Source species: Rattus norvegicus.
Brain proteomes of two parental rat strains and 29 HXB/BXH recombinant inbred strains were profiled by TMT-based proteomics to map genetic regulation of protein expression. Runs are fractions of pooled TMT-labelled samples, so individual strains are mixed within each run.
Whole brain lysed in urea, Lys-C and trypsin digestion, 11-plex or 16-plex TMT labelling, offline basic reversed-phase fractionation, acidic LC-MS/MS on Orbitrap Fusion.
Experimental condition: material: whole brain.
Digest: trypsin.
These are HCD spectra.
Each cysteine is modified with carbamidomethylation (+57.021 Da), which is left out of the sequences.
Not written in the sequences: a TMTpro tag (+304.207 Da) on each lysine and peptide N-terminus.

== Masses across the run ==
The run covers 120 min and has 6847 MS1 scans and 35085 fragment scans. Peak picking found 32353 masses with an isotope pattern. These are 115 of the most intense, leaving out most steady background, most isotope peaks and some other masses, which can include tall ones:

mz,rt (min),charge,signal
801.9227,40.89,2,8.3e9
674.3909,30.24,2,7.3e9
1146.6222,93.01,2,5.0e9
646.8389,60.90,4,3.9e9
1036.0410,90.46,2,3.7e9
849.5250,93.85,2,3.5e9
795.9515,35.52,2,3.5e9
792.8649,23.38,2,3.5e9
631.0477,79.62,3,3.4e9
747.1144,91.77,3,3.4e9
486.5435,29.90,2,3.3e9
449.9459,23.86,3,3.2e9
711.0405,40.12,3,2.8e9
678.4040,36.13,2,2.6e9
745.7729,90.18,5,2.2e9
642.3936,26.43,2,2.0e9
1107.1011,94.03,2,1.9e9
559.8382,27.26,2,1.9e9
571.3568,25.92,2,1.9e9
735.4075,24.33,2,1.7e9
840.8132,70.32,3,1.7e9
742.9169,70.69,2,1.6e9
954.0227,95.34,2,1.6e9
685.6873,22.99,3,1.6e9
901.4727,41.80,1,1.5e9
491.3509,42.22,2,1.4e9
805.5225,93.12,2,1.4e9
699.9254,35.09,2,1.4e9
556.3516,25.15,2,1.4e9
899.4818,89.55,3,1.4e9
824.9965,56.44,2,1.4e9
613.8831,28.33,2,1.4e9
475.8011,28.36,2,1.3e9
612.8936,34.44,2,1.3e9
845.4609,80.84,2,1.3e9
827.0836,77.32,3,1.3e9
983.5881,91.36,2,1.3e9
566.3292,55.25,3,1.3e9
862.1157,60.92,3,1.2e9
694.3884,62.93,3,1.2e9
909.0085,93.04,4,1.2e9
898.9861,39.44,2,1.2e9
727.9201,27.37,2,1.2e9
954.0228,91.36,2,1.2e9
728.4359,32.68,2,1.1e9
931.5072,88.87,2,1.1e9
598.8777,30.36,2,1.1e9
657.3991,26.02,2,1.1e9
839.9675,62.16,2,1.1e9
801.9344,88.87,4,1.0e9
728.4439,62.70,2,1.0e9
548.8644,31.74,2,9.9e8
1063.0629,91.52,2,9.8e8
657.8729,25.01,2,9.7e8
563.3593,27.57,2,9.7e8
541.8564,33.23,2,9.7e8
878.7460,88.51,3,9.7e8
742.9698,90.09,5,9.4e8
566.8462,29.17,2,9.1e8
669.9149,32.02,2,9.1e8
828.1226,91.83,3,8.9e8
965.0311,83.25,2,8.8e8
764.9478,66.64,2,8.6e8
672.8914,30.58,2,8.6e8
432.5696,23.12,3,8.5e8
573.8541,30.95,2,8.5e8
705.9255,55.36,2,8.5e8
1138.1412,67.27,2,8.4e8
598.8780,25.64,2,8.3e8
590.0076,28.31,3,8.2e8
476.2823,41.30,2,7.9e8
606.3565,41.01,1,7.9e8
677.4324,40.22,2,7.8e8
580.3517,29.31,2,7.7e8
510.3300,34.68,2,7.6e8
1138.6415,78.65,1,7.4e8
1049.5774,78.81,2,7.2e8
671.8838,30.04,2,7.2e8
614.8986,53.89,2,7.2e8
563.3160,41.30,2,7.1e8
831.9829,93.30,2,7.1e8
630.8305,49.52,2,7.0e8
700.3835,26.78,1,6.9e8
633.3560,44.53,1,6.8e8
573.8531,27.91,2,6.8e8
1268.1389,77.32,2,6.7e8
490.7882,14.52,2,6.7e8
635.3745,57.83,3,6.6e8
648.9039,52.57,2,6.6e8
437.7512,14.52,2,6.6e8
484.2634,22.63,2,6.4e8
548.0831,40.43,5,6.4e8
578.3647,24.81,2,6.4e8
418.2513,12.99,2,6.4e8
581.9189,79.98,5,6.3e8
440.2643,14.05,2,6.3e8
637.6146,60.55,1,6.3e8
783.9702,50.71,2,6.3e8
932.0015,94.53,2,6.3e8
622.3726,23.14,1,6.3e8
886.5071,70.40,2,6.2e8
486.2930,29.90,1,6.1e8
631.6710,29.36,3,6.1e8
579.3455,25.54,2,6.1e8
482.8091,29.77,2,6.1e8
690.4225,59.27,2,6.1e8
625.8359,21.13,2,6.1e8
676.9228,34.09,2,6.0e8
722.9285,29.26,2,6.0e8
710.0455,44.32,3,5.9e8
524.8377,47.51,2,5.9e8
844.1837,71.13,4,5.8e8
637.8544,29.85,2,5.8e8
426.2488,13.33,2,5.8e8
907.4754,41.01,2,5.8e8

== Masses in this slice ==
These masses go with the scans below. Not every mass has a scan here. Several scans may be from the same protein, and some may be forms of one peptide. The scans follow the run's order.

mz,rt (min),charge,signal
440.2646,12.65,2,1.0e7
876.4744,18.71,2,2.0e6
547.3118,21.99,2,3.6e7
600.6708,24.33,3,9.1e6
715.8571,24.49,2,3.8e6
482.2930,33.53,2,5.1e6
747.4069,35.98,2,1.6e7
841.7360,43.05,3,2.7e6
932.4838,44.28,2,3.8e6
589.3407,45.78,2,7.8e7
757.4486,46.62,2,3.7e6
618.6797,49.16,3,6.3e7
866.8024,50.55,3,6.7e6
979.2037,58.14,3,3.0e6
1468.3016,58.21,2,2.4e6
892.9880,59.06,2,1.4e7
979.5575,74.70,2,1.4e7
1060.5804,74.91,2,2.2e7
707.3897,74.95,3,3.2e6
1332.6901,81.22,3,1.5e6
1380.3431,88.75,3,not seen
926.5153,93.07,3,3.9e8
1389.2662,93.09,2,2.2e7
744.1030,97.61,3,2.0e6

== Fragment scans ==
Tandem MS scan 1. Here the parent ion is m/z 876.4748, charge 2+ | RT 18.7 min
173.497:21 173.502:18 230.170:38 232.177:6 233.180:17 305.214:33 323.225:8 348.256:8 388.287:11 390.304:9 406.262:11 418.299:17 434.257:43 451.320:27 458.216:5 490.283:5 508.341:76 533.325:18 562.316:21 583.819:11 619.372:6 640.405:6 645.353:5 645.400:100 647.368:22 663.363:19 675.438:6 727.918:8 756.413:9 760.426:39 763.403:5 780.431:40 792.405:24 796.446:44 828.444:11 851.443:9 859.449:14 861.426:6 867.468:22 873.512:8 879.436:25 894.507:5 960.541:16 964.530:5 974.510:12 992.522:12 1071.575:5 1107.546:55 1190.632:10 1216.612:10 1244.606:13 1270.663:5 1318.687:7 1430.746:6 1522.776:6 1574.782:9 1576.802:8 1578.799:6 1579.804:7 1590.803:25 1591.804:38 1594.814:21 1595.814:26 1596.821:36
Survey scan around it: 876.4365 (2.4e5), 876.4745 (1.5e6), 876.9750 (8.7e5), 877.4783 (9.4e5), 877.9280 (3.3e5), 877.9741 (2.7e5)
Assignment: EQTESIDHGK
Estimated probability: 99%
Protein: Protein piccolo (Pclo, Q9JKS6)
Fragment assignments:
mz,ion
305.214,intact tag
406.262,a1
434.257,b1
451.320,y1
508.341,y2
562.316,b2
645.353,b3-H2O
645.400,y3
663.363,b3
760.426,y4
792.405,b4
851.443,a5
861.426,b5-H2O
867.468,prec-H2O++
873.512,y5
879.436,b5
960.541,y6
964.530,a6
974.510,b6-H2O
992.522,b6
1071.575,y7-H2O
1107.546,b7
1190.632,y8
1216.612,a8
1244.606,b8
1318.687,y9

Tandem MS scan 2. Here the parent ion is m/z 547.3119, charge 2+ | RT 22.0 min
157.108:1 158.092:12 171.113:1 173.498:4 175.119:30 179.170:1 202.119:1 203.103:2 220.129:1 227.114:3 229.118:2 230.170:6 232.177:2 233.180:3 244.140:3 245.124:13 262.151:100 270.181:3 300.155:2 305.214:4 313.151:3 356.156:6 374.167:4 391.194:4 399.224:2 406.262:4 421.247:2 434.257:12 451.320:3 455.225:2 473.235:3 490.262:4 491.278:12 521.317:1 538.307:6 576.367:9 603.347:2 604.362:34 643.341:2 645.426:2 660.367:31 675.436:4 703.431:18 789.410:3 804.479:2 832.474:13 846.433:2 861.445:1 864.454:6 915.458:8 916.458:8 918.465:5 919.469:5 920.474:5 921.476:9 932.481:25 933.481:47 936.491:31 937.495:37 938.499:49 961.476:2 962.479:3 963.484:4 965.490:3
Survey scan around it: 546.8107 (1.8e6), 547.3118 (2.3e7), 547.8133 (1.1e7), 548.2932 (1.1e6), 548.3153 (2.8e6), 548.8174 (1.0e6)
Assignment: EGLVESR
Estimated probability: 99%
Protein: DDHD domain containing 1 (Ddhd1, A0A8I5ZSB2)
Fragment assignments:
mz,ion
157.108,y1-H2O
158.092,y1-NH3
171.113,int. GL
175.119,y1
229.118,int. VE
244.140,y2-H2O
245.124,y2-NH3
262.151,y2
270.181,int. GLV
305.214,intact tag
374.167,y3-NH3
391.194,y3
399.224,int. GLVE
406.262,a1
434.257,b1
473.235,y4-NH3
490.262,y4
491.278,b2
538.307,prec-H2O++
576.367,a3
603.347,y5
604.362,b3
643.341,y6-NH3
660.367,y6
675.436,a4
703.431,b4
804.479,a5
832.474,b5

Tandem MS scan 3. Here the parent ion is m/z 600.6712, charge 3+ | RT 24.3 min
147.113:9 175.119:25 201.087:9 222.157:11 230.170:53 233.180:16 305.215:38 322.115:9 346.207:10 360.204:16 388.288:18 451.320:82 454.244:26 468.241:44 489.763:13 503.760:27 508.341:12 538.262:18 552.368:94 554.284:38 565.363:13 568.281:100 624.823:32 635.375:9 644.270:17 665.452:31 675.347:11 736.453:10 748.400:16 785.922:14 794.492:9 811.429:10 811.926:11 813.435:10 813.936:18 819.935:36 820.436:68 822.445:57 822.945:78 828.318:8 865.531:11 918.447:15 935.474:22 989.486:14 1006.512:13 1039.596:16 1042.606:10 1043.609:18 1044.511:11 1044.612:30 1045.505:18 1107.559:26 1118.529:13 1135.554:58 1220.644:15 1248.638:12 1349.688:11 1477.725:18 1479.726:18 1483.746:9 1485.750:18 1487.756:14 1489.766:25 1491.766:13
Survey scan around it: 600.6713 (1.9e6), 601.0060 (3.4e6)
Assignment: REESEAELTK
Estimated probability: 99%
Protein: Protein piccolo (Pclo, Q9JKS6)
Fragment assignments:
mz,ion
305.215,intact tag
360.204,b3++
451.320,y1
468.241,b5++
503.760,b6++
552.368,y2
568.281,b7++
624.823,b8++
665.452,y3
675.347,b9++
794.492,y4
865.531,y5
918.447,b5-NH3
935.474,b5
989.486,b6-NH3
1006.512,b6
1107.559,a7
1118.529,b7-NH3
1135.554,b7
1220.644,a8
1248.638,b8
1349.688,b9

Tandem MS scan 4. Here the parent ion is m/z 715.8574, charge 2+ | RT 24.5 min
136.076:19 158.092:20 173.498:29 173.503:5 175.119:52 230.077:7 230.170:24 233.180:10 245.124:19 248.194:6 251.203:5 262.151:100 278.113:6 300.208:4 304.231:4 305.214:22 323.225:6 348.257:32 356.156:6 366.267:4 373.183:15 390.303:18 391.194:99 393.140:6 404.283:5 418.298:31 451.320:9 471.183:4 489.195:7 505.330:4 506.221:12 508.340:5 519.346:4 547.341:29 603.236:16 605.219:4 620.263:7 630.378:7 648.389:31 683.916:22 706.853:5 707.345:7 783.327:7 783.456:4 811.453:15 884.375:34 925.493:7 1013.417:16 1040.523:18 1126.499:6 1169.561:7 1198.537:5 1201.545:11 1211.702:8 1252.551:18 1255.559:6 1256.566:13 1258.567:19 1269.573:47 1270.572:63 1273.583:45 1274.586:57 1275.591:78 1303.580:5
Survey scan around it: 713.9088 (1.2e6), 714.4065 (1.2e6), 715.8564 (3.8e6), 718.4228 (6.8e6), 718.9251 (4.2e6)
Assignment: LETYNDESR
Estimated probability: 99%
Protein: Replication protein A subunit (Rpa1, Q7TP21)
Fragment assignments:
mz,ion
136.076,immonium Y
158.092,y1-NH3
175.119,y1
230.077,int. ND
245.124,y2-NH3
262.151,y2
278.113,int. YN
305.214,intact tag
373.183,y3-H2O
390.303,a1
391.194,y3
393.140,int. YND
418.298,b1
489.195,y4-NH3
506.221,y4
519.346,a2
547.341,b2
603.236,y5-NH3
620.263,y5
630.378,b3-H2O
648.389,b3
706.853,prec-H2O++
707.345,prec-NH3++
783.327,y6
783.456,a4
811.453,b4
884.375,y7
925.493,b5
1013.417,y8
1040.523,b6
1169.561,b7

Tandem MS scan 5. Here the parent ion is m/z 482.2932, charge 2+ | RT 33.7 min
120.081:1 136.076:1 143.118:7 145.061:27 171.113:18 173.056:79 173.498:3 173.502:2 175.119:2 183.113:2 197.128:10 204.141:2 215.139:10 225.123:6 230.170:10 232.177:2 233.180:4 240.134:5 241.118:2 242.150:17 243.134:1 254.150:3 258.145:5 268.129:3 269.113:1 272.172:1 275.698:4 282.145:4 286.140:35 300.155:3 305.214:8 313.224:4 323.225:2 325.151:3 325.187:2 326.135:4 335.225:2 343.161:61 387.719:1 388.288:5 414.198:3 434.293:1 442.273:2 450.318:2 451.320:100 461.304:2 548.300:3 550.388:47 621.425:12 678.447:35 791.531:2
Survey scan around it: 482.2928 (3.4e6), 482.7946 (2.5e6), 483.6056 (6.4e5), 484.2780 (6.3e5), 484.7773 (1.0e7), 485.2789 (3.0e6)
Assignment: no peptide assigned

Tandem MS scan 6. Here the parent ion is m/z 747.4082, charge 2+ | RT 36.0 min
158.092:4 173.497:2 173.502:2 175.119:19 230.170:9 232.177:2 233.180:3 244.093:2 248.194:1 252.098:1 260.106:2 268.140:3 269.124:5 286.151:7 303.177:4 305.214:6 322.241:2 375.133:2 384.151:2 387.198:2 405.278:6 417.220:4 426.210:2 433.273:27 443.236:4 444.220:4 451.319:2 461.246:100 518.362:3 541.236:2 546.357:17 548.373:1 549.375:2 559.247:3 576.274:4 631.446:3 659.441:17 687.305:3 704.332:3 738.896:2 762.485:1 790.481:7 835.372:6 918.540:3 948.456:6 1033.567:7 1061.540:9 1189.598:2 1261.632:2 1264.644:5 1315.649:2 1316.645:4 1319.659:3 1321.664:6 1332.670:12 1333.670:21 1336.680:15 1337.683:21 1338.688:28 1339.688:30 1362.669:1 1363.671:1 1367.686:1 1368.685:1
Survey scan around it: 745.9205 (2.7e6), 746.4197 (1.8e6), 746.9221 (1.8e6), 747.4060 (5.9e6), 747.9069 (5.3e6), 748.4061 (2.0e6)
Assignment: QLLMQDGTQR
Estimated probability: 99%
Protein: Mitochondrial glutamate carrier 2 (Slc25a18, Q505J6)
Fragment assignments:
mz,ion
158.092,y1-NH3
175.119,y1
244.093,int. QD
260.106,int. MQ
286.151,y2-NH3
303.177,y2
305.214,intact tag
375.133,int. MQD
387.198,y3-NH3
405.278,a1
433.273,b1
443.236,y4-H2O
444.220,y4-NH3
461.246,y4
518.362,a2
546.357,b2
559.247,y5-NH3
576.274,y5
631.446,a3
659.441,b3
687.305,y6-NH3
704.332,y6
738.896,prec-NH3++
762.485,a4
790.481,b4
835.372,y7
918.540,b5
948.456,y8
1033.567,b6
1061.540,y9

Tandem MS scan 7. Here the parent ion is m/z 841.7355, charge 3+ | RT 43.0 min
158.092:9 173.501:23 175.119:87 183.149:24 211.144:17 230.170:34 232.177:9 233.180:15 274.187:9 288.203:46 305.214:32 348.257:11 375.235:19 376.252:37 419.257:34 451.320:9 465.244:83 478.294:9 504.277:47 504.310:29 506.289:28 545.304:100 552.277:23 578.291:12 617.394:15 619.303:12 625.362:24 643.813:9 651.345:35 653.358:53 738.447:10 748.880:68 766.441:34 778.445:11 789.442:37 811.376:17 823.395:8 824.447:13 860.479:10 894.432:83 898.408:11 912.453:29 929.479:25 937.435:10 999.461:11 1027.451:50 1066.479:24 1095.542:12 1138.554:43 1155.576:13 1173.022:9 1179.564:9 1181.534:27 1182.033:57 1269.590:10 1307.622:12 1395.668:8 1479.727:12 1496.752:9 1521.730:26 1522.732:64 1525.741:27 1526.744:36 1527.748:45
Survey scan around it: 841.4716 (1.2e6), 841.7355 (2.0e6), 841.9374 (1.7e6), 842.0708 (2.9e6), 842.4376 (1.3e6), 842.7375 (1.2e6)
Assignment: CSVCSEPIMPEPGRDETVR
Estimated probability: 99%
Protein: Zyxin (Zyx, D4A7U1)
Fragment assignments:
mz,ion
158.092,y1-NH3
175.119,y1
274.187,y2
305.214,intact tag
375.235,y3
465.244,b1
504.277,y4
552.277,b2
578.291,y10++
619.303,y5
643.813,y11++
651.345,b3
748.880,y13++
811.376,b4
898.408,b5
912.453,y8-NH3
929.479,y8
999.461,a6
1027.451,b6
1066.479,b16-NH3++
1138.554,y10-NH3
1155.576,y10
1269.590,y11-NH3
1479.727,y13-NH3
1496.752,y13

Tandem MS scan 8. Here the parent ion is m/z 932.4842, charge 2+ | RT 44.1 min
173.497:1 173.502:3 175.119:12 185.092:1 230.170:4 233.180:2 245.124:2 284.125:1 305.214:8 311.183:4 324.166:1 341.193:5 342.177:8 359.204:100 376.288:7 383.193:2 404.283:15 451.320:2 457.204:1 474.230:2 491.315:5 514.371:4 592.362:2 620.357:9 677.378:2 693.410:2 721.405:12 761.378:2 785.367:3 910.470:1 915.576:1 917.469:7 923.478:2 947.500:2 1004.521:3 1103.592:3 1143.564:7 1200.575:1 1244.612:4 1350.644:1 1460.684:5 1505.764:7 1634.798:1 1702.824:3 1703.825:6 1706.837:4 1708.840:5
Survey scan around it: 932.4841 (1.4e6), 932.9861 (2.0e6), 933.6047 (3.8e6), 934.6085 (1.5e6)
Assignment: VSETPEGVSSLDPSR
Estimated probability: 99%
Protein: Cadherin EGF LAG seven-pass G-type receptor 2 (Celsr2, Q9QYP2)
Fragment assignments:
mz,ion
175.119,y1
185.092,int. PS
245.124,y2-NH3
284.125,int. PEG
305.214,intact tag
341.193,y3-H2O
342.177,y3-NH3
359.204,y3
376.288,a1
383.193,int. PEGV
404.283,b1
457.204,y4-NH3
474.230,y4
491.315,b2
592.362,a3
620.357,b3
693.410,a4
721.405,b4
761.378,y7
917.469,y9
923.478,prec-H2O++
947.500,b6
1004.521,b7
1103.592,b8
1143.564,y11
1244.612,y12
1460.684,y14
1505.764,b12

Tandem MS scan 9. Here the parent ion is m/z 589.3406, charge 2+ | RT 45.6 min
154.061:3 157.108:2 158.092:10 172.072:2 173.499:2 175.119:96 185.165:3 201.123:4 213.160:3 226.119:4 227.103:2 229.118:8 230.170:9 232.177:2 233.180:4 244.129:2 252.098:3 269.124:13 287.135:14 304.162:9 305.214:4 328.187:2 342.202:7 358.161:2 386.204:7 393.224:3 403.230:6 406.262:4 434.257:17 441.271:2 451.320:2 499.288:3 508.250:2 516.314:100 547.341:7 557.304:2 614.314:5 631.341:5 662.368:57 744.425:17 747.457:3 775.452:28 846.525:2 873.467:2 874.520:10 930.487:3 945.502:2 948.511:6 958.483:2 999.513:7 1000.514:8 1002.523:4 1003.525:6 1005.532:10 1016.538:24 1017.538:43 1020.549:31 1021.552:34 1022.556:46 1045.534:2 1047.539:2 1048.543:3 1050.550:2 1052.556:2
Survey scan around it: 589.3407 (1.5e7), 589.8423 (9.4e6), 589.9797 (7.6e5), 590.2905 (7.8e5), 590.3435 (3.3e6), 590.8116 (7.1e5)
Assignment: ELDLVER
Estimated probability: 99%
Protein: Protein piccolo (Pclo, Q9JKS6)
Fragment assignments:
mz,ion
157.108,y1-H2O
158.092,y1-NH3
175.119,y1
185.165,int. LV-CO
201.123,int. LD-CO
213.160,int. LV
229.118,int. LD
287.135,y2-NH3
304.162,y2
305.214,intact tag
328.187,int. DLV
342.202,int. LDL
386.204,y3-NH3
403.230,y3
406.262,a1
434.257,b1
441.271,int. LDLV
499.288,y4-NH3
516.314,y4
547.341,b2
614.314,y5-NH3
631.341,y5
662.368,b3
744.425,y6
747.457,a4
775.452,b4
846.525,a5
874.520,b5

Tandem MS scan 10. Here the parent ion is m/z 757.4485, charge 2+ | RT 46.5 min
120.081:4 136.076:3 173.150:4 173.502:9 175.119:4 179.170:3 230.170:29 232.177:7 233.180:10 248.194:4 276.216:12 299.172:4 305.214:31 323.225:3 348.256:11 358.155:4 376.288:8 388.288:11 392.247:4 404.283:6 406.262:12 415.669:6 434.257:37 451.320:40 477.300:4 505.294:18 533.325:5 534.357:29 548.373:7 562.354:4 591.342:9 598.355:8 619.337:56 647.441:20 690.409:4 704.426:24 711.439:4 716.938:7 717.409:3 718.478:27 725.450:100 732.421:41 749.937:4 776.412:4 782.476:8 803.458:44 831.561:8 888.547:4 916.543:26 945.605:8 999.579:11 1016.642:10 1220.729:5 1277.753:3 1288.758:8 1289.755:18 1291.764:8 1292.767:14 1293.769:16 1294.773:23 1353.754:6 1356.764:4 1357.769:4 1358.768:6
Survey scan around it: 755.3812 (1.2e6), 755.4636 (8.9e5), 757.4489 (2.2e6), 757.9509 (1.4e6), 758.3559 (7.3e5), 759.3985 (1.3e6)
Assignment: EANIALM(+15.99)K
Estimated probability: 99%
Protein: Glutathione S-transferase A6 (Gsta6, Q6AXY0)
Fragment assignments:
mz,ion
299.172,int. ANI
305.214,intact tag
406.262,a1
434.257,b1
451.320,y1
477.300,a2
505.294,b2
534.357,y2-CH4SO
591.342,a3
598.355,y2
619.337,b3
647.441,y3-CH4SO
704.426,a4
711.439,y3
718.478,y4-CH4SO
725.450,prec-CH4SO++
732.421,b4
782.476,y4
803.458,b5
831.561,y5-CH4SO
888.547,a6
916.543,b6
945.605,y6-CH4SO
999.579,b7-CH4SO
1016.642,y7-CH4SO

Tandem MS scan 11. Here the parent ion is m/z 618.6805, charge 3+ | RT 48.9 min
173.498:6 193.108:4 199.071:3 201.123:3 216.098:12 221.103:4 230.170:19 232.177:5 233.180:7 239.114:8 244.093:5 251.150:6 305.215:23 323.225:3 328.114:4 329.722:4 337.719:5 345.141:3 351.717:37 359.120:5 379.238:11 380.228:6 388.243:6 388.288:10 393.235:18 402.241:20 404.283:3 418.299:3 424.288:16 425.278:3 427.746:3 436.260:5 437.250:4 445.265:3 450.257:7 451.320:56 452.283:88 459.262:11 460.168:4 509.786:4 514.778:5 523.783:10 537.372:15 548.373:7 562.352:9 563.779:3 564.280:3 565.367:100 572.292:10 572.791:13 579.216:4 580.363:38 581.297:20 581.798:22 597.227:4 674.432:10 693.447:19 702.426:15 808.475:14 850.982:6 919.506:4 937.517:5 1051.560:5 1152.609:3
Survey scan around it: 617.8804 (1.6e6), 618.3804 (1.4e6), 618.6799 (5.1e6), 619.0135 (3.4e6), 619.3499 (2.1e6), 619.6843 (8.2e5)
Assignment: FIHTNEDLEK
Estimated probability: 99%
Protein: Glutathione S-transferase A6 (Gsta6, Q6AXY0)
Fragment assignments:
mz,ion
216.098,int. TN
221.103,int. HT-H2O
239.114,int. HT
244.093,int. NE
251.150,int. IH
305.215,intact tag
345.141,int. TNE
351.717,b3++
359.120,int. NED
393.235,b4-H2O++
402.241,b4++
424.288,a1
450.257,b5-H2O++
451.320,y1
452.283,b1
459.262,b5++
460.168,int. TNED
514.778,b6-H2O++
523.783,b6++
537.372,a2
562.352,y2-H2O
565.367,b2
572.292,b7-H2O++
572.791,b7-H2O++ M+1
580.363,y2
581.297,b7++
581.798,b7++ M+1
674.432,a3
693.447,y3
702.426,b3
808.475,y4
919.506,y5-H2O
937.517,y5
1051.560,y6
1152.609,y7

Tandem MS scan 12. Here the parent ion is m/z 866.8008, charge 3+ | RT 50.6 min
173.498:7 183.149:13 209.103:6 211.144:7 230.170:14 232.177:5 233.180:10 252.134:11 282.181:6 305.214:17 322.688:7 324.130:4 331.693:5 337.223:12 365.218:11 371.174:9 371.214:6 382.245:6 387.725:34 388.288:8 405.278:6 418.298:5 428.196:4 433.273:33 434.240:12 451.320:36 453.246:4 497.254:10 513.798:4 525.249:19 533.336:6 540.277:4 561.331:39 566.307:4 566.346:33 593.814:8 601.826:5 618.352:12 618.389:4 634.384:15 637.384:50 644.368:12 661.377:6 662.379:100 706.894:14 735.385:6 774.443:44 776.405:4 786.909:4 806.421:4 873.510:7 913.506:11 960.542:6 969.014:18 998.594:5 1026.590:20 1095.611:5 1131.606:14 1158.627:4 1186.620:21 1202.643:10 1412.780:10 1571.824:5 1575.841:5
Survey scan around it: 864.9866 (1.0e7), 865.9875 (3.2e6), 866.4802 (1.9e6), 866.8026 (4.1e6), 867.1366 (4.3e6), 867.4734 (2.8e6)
Assignment: QQTPPGLCPLAGNSVHADK
Estimated probability: 99%
Protein: Oligoribonuclease, mitochondrial (Rexo2, Q5U1X1)
Fragment assignments:
mz,ion
183.149,int. PL-CO
209.103,int. HA
211.144,int. PL
252.134,int. PPG
282.181,int. PLA
305.214,intact tag
324.130,int. HAD
365.218,int. PPGL
371.174,int. LCP
387.725,y4++
405.278,a1
428.196,int. PGLC
433.273,b1
451.320,y1
453.246,int. PLAGN
525.249,int. PPGLC
533.336,a2
540.277,int. PLAGNS
561.331,b2
566.307,y8++
566.346,y2
601.826,y9++
634.384,a3
637.384,y3
644.368,b3-H2O
662.379,b3
706.894,y11++
774.443,y4
786.909,y12++
873.510,y5
913.506,b6
960.542,y6
969.014,y16++
998.594,a7
1026.590,b7
1131.606,y8
1158.627,a8
1186.620,b8
1202.643,y9
1412.780,y11

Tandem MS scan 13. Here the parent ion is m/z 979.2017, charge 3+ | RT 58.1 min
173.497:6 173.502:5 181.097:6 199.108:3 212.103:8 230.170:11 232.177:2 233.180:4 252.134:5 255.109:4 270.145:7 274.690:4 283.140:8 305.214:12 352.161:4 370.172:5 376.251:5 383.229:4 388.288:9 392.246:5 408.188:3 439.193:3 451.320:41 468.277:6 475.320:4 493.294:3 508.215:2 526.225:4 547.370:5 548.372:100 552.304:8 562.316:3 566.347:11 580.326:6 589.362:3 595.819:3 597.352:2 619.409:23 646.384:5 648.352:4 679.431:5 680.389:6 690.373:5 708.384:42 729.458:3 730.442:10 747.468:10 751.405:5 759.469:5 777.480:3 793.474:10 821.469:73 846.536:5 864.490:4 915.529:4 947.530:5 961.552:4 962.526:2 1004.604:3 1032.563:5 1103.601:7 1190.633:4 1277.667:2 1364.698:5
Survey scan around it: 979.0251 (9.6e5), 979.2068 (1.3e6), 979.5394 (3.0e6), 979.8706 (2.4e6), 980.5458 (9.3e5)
Assignment: STSQIPNASSSPTALANGTVQAPK
Estimated probability: 99%
Protein: 1-acylglycerol-3-phosphate O-acyltransferase 7 (Lysophosphatidic acid acyltransferase, eta) (Predicted) (Lpcat4, A6HP43)
Fragment assignments:
mz,ion
181.097,int. PT-H2O
199.108,int. PT
212.103,int. PN
252.134,int. PTA-H2O
270.145,int. PTA
274.690,y2++
283.140,int. PNA
305.214,intact tag
370.172,int. PNAS
383.229,int. PTAL
392.246,b1
451.320,y1
493.294,b2
548.372,y2
562.316,b3-H2O
580.326,b3
619.409,y3
680.389,a4
690.373,b4-H2O
708.384,b4
729.458,y4-H2O
730.442,y4-NH3
747.468,y4
793.474,a5
821.469,b5
846.536,y5
864.490,y15-H2O++
1004.604,y7
1032.563,b7
1103.601,b8
1190.633,b9
1277.667,b10
1364.698,b11

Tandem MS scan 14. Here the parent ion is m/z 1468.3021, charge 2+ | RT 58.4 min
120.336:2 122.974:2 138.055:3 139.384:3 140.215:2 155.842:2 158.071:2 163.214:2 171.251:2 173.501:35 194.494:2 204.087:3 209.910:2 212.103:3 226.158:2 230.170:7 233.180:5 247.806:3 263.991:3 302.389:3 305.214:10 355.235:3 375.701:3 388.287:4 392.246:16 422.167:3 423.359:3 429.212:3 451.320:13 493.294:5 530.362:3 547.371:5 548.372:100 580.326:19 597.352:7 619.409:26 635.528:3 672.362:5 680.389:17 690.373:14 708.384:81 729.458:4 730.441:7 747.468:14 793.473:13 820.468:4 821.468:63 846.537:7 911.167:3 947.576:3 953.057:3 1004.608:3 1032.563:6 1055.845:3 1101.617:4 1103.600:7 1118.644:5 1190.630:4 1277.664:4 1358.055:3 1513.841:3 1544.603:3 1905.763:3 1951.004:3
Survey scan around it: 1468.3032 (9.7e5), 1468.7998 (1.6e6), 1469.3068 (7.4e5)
The same neutral mass as scan 13, in a different charge state and at about the same time. The peaks in common include scan 13's b9, b10, y1, y2, y3, y4, y5 and y7.
Assignment: STSQIPNASSSPTALANGTVQAPK
Estimated probability: 99%
Protein: 1-acylglycerol-3-phosphate O-acyltransferase 7 (Lysophosphatidic acid acyltransferase, eta) (Predicted) (Lpcat4, A6HP43)
Fragment assignments:
mz,ion
212.103,int. PN
305.214,intact tag
392.246,b1
451.320,y1
493.294,b2
530.362,y2-H2O
548.372,y2
580.326,b3
619.409,y3
680.389,a4
690.373,b4-H2O
708.384,b4
729.458,y4-H2O
730.441,y4-NH3
747.468,y4
793.473,a5
821.468,b5
846.537,y5
947.576,y6
1004.608,y7
1032.563,b7
1101.617,y8-NH3
1103.600,b8
1118.644,y8
1190.630,b9
1277.664,b10

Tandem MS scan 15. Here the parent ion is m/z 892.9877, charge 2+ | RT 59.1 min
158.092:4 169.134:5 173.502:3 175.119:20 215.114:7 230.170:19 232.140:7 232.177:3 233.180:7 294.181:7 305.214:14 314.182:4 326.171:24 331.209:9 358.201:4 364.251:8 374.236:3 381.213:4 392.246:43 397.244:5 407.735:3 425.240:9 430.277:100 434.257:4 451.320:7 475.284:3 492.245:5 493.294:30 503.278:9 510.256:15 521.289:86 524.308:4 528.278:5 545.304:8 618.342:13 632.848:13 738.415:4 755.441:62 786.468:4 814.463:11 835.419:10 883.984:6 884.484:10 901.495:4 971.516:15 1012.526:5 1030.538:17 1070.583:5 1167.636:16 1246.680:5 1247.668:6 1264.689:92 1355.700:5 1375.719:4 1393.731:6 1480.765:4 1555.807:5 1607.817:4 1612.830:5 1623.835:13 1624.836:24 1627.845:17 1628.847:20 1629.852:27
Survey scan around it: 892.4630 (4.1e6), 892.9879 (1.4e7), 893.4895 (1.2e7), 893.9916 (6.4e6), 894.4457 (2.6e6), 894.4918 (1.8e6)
Assignment: SEPPVSEPLDVVGR
Estimated probability: 99%
Protein: Phosphofurin acidic cluster sorting protein 1 (Pacs1, O88588)
Fragment assignments:
mz,ion
158.092,y1-NH3
175.119,y1
215.114,y2-NH3
232.140,y2
294.181,int. PPV
305.214,intact tag
314.182,y3-NH3
326.171,int. PLD
331.209,y3
364.251,a1
381.213,int. PPVS
392.246,b1
425.240,int. PLDV
430.277,y4
493.294,a2
503.278,b2-H2O
510.256,int. PPVSE
521.289,b2
524.308,int. PLDVV
528.278,y5-NH3
545.304,y5
618.342,b3
632.848,y12++
738.415,y7-NH3
755.441,y7
786.468,a5
814.463,b5
883.984,prec-H2O++
884.484,y8
901.495,b6
971.516,y9
1012.526,b7-H2O
1030.538,b7
1070.583,y10
1167.636,y11
1246.680,y12-H2O
1247.668,y12-NH3
1264.689,y12
1355.700,b10
1375.719,y13-H2O
1393.731,y13

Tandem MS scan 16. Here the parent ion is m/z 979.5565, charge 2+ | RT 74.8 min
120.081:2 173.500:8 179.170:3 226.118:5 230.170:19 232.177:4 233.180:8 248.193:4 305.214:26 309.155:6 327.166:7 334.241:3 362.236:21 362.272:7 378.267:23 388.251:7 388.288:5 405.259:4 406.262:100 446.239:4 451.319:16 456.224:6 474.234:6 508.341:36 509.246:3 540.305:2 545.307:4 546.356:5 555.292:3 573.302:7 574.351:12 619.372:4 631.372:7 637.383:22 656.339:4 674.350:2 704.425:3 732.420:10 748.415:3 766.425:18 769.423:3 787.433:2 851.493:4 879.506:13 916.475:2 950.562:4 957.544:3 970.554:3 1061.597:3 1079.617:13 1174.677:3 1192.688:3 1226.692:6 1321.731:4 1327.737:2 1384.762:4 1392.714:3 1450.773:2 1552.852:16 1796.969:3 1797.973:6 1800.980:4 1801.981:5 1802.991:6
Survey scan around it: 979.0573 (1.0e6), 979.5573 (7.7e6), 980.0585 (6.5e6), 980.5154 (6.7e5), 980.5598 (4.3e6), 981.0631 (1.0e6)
Assignment: TPAGTFVTLEEGK
Estimated probability: 99%
Protein: Nicotinamide phosphoribosyltransferase (Nampt, Q80Z29)
Fragment assignments:
mz,ion
120.081,immonium F
226.118,int. PAG
305.214,intact tag
327.166,int. PAGT
378.267,a1
406.262,b1
451.319,y1
474.234,int. PAGTF
508.341,y2
546.356,a3
573.302,int. PAGTFV
574.351,b3
619.372,y3-H2O
631.372,b4
637.383,y3
704.425,a5
732.420,b5
748.415,y4-H2O
766.425,y4
970.554,prec-H2O++
1061.597,b8-H2O
1174.677,b9-H2O
1192.688,b9
1226.692,y8
1321.731,b10
1327.737,y9
1384.762,y10
1450.773,b11
1552.852,y12

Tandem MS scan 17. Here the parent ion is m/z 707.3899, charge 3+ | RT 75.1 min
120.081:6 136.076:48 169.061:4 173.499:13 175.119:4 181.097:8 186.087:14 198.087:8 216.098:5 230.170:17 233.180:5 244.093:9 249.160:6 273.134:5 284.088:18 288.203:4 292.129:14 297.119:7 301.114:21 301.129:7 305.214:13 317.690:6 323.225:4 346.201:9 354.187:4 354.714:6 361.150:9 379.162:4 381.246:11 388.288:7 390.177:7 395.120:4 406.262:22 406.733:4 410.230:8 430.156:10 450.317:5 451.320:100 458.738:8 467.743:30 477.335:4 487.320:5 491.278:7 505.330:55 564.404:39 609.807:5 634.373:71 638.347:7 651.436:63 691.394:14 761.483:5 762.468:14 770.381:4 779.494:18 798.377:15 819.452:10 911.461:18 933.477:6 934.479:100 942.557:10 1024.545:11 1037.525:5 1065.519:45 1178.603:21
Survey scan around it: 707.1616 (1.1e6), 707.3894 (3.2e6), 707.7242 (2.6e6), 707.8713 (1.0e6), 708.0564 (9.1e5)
Assignment: TVEGQDMLYQSLK
Estimated probability: 99%
Protein: AP-1 complex subunit beta-1 (Ap1b1, P52303)
Fragment assignments:
mz,ion
136.076,immonium Y
186.087,int. GQ
198.087,int. QS-H2O
216.098,int. QS
244.093,int. QD
292.129,int. YQ
301.114,int. GQD
305.214,intact tag
361.150,int. YQS-H2O
379.162,int. YQS
381.246,y4-H2O++
406.262,b1
430.156,int. EGQD
451.320,y1
477.335,a2
487.320,b2-H2O
505.330,b2
564.404,y2
634.373,b3
651.436,y3
691.394,b4
761.483,y4-H2O
762.468,y4-NH3
779.494,y4
819.452,b5
934.479,b6
942.557,y5
1037.525,a7
1065.519,b7
1178.603,b8

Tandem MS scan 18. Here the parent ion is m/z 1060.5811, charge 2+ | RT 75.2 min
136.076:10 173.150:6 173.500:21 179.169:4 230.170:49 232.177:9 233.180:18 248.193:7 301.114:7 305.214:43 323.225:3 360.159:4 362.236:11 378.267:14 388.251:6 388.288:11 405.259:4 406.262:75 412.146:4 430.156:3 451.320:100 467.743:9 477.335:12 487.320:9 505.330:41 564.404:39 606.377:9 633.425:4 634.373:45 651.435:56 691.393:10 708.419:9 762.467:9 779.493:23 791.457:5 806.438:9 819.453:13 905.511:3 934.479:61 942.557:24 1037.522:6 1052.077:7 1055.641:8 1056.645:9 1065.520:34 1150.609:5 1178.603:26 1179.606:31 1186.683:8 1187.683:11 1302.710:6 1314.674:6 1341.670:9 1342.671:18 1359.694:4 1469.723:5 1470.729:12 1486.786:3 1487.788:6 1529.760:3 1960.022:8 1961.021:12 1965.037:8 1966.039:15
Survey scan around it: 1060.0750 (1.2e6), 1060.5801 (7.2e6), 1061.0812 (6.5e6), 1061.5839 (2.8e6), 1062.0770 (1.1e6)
Same neutral mass as scan 17, at another charge and at about the same time. The peaks in common include that scan's b6, b7, b8, y1, y2, y3, y4 and y5.
Assignment: TVEGQDMLYQSLK
Estimated probability: 99%
Protein: AP-1 complex subunit beta-1 (Ap1b1, P52303)
Fragment assignments:
mz,ion
136.076,immonium Y
301.114,int. GQD
305.214,intact tag
360.159,int. DML
378.267,a1
406.262,b1
430.156,int. EGQD
451.320,y1
477.335,a2
487.320,b2-H2O
505.330,b2
564.404,y2
606.377,a3
633.425,y3-H2O
634.373,b3
651.435,y3
691.393,b4
762.467,y4-NH3
779.493,y4
791.457,a5
819.453,b5
934.479,b6
942.557,y5
1037.522,a7
1052.077,prec-NH3++
1055.641,y6
1056.645,y6 M+1
1065.520,b7
1150.609,a8
1178.603,b8
1179.606,b8 M+1
1186.683,y7
1187.683,y7 M+1
1341.670,b9
1469.723,b10
1486.786,y10
1487.788,y10 M+1

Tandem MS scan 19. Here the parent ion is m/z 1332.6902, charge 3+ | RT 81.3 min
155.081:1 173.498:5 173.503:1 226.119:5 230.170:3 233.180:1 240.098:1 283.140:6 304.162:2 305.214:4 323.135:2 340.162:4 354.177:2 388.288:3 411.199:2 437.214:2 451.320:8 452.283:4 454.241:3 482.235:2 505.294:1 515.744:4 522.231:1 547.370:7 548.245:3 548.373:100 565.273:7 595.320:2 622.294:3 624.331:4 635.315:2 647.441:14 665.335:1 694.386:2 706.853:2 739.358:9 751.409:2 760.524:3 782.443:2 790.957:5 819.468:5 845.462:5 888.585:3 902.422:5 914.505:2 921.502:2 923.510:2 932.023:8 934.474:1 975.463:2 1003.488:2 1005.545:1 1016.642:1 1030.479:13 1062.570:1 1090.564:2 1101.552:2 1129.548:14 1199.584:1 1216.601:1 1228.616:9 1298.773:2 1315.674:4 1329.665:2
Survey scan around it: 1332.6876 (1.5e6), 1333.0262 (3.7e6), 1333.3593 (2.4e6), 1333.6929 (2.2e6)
Assignment: FGDDYQVVTTSSSGSGLQPQGPGQGPQQQLVPK
Estimated probability: 99%
Protein: G protein-activated inward rectifier potassium channel 1 (Kcnj3, P63251)
Fragment assignments:
mz,ion
155.081,int. GP
226.119,int. QP
283.140,int. PQG
305.214,intact tag
340.162,int. QGPG
354.177,int. QPQ
411.199,int. QPQG
437.214,int. PQGPG
451.320,y1
452.283,b1
482.235,int. PQQQ
548.373,y2
565.273,int. PQGPGQ
595.320,int. PQQQL
624.331,b3
647.441,y3
694.386,int. PQQQLV
739.358,b4
760.524,y4
782.443,y12-NH3++
790.957,y12++
819.468,y13++
888.585,y5
902.422,b5
923.510,y15-NH3++
932.023,y15++
1016.642,y6
1030.479,b6
1101.552,a7
1129.548,b7
1228.616,b8
1298.773,y9
1329.665,b9

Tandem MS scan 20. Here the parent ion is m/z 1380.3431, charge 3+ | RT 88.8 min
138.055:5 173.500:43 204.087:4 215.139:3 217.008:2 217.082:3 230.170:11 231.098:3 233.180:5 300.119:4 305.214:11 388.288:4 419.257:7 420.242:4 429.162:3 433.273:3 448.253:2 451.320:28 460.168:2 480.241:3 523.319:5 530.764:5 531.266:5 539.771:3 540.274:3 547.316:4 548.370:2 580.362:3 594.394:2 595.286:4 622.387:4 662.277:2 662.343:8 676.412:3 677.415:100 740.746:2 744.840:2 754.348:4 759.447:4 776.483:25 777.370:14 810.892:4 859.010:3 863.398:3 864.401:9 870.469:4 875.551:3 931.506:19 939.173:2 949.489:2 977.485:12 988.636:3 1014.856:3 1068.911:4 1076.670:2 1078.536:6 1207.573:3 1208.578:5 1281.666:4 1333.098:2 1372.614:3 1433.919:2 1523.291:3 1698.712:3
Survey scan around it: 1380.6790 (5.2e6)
Assignment: NQDDSLTETDTLEITDQDM(+15.99)FGDASTSLVVPEK
Estimated probability: 90%
Protein: Phosphofurin acidic cluster sorting protein 1 (Pacs1, O88588)
Fragment assignments:
mz,ion
215.139,int. LT
217.082,int. TD
231.098,int. TE
305.214,intact tag
419.257,b1
451.320,y1
460.168,int. TDQD
547.316,b2
580.362,y2
662.343,b3
677.415,y3
776.483,y4
777.370,b4
864.401,b5
875.551,y5
949.489,y15-H2O++
977.485,b6
988.636,y6
1078.536,b7
1207.573,b8

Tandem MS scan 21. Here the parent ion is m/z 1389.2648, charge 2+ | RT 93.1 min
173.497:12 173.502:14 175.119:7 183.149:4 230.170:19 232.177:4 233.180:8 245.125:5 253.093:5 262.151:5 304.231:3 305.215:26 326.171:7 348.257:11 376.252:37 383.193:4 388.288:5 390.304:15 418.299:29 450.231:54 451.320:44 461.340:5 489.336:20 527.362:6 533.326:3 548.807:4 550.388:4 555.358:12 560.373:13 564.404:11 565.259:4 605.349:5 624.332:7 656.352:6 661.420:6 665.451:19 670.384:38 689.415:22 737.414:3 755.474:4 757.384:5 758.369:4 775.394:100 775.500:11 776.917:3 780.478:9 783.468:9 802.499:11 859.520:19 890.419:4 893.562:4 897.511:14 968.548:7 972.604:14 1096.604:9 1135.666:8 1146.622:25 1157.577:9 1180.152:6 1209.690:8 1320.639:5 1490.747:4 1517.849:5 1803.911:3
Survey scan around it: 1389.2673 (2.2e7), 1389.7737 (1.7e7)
Assignment: LHDINAQLVEDQGFLDTLK
Estimated probability: 99%
Protein: AP-1 complex subunit beta-1 (Ap1b1, P52303)
Fragment assignments:
mz,ion
305.215,intact tag
390.304,a1
418.299,b1
451.320,y1
527.362,a2
555.358,b2
564.404,y2
665.451,y3
670.384,b3
755.474,a4
776.917,b11++
780.478,y4
783.468,b4
893.562,y5
897.511,b5
968.548,b6
1096.604,b7
1209.690,b8

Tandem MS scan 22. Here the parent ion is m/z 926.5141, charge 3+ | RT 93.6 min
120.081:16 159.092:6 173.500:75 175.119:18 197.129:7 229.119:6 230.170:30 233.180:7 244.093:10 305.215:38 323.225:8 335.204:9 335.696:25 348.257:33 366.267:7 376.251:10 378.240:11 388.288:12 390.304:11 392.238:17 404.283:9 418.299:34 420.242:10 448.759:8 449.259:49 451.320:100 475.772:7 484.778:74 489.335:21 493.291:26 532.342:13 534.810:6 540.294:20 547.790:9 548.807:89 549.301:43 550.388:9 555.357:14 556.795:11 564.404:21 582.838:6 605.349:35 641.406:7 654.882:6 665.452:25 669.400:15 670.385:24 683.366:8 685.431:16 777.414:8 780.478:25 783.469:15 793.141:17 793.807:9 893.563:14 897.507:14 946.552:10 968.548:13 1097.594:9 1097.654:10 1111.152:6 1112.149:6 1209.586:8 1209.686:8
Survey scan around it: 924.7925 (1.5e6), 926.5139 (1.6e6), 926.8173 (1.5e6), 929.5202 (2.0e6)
Same neutral mass as scan 21, at another charge and at about the same time. Recurring here: scan 21's b5, b6, b8, y1, y2, y3, y4 and y5.
Assignment: LHDINAQLVEDQGFLDTLK
Estimated probability: 99%
Protein: AP-1 complex subunit beta-1 (Ap1b1, P52303)
Fragment assignments:
mz,ion
120.081,immonium F
229.119,int. DI
244.093,int. DQ
305.215,intact tag
335.696,b3++
390.304,a1
392.238,b4++
418.299,b1
449.259,b5++
451.320,y1
475.772,b6-H2O++
484.778,b6++
540.294,b7-NH3++
548.807,b7++
555.357,b2
564.404,y2
605.349,b8++
654.882,b9++
665.452,y3
670.385,b3
780.478,y4
783.469,b4
893.563,y5
897.507,b5
968.548,b6
1097.654,y7
1209.686,b8

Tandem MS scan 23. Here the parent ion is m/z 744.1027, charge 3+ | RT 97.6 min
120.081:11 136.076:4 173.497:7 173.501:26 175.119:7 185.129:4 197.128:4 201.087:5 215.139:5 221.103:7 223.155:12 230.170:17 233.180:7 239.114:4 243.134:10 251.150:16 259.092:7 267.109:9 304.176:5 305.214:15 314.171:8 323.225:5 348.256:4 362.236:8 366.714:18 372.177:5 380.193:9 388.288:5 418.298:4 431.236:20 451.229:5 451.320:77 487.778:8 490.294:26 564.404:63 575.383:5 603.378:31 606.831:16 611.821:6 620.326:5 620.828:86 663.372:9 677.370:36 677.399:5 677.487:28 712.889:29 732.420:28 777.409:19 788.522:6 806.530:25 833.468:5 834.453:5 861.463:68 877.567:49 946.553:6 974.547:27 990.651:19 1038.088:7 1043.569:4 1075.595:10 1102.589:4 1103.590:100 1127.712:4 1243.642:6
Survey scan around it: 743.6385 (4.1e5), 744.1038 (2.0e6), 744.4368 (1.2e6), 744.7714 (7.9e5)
Assignment: GQIEELEHLAEILK
Estimated probability: 99%
Protein: Rpgrip1-like (Rpgrip1l, A0ABK0L5P7)
Fragment assignments:
mz,ion
185.129,int. LA
201.087,int. AE
215.139,int. IE-CO
223.155,int. HL-CO
239.114,int. EH-CO
243.134,int. IE
251.150,int. HL
259.092,int. EE
267.109,int. EH
305.214,intact tag
314.171,int. LAE
362.236,b1
372.177,int. IEE
380.193,int. LEH
451.229,int. EHLA
451.320,y1
490.294,b2
564.404,y2
575.383,a3
603.378,b3
611.821,b8-H2O++
620.828,b8++
677.370,b9++
677.487,y3
712.889,b10++
732.420,b4
777.409,b11++
788.522,y4-H2O
806.530,y4
833.468,a5
861.463,b5
877.567,y5
946.553,a6
974.547,b6
990.651,y6
1075.595,a7
1103.590,b7
1127.712,y7

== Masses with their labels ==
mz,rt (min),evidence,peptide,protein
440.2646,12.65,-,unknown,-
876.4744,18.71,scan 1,EQTESIDHGK,Pclo
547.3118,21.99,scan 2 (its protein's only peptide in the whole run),EGLVESR,Ddhd1 (rests on one peptide)
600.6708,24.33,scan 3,REESEAELTK,Pclo
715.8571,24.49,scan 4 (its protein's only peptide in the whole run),LETYNDESR,Rpa1 (rests on one peptide)
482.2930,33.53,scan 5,unknown,-
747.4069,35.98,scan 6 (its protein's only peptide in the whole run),QLLMQDGTQR,Slc25a18 (rests on one peptide)
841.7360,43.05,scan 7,CSVCSEPIMPEPGRDETVR,Zyx
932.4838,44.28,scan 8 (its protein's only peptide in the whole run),VSETPEGVSSLDPSR,Celsr2 (rests on one peptide)
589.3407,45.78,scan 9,ELDLVER,Pclo
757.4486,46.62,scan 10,EANIALM(+15.99)K,Gsta6
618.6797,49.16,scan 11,FIHTNEDLEK,Gsta6
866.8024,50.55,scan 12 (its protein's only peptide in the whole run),QQTPPGLCPLAGNSVHADK,Rexo2 (rests on one peptide)
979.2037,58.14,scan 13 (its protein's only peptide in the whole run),STSQIPNASSSPTALANGTVQAPK,Lpcat4 (rests on one peptide)
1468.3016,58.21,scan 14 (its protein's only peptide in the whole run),STSQIPNASSSPTALANGTVQAPK,Lpcat4 (rests on one peptide)
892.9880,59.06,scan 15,SEPPVSEPLDVVGR,Pacs1
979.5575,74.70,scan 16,TPAGTFVTLEEGK,Nampt
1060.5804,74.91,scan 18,TVEGQDMLYQSLK,Ap1b1
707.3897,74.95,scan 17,TVEGQDMLYQSLK,Ap1b1
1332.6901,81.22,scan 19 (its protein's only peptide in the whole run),FGDDYQVVTTSSSGSGLQPQGPGQGPQQQLVPK,Kcnj3 (rests on one peptide)
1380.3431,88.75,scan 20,NQDDSLTETDTLEITDQDM(+15.99)FGDASTSLVVPEK,Pacs1
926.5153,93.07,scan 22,LHDINAQLVEDQGFLDTLK,Ap1b1
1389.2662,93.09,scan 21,LHDINAQLVEDQGFLDTLK,Ap1b1
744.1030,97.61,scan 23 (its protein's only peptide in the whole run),GQIEELEHLAEILK,Rpgrip1l (rests on one peptide)

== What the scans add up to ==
- Scans 1, 3 and 9: 3 peptides of Protein piccolo (Pclo, Q9JKS6). These scans cover residues 2269-2278, 3715-3721 and 4772-4781 of its 5085 residues.
- Scans 10 and 11: 2 peptides of Glutathione S-transferase A6 (Gsta6, Q6AXY0). These scans cover residues 34-43 and 118-125 of its 222 residues.
- Scans 15 and 20: 2 peptides of Phosphofurin acidic cluster sorting protein 1 (Pacs1, O88588). These scans cover residues 445-476 and 694-707 of its 961 residues.
- Scans 17, 18, 21 and 22: 2 peptides of AP-1 complex subunit beta-1 (Ap1b1, P52303). These scans cover residues 148-166 and 892-904 of its 949 residues.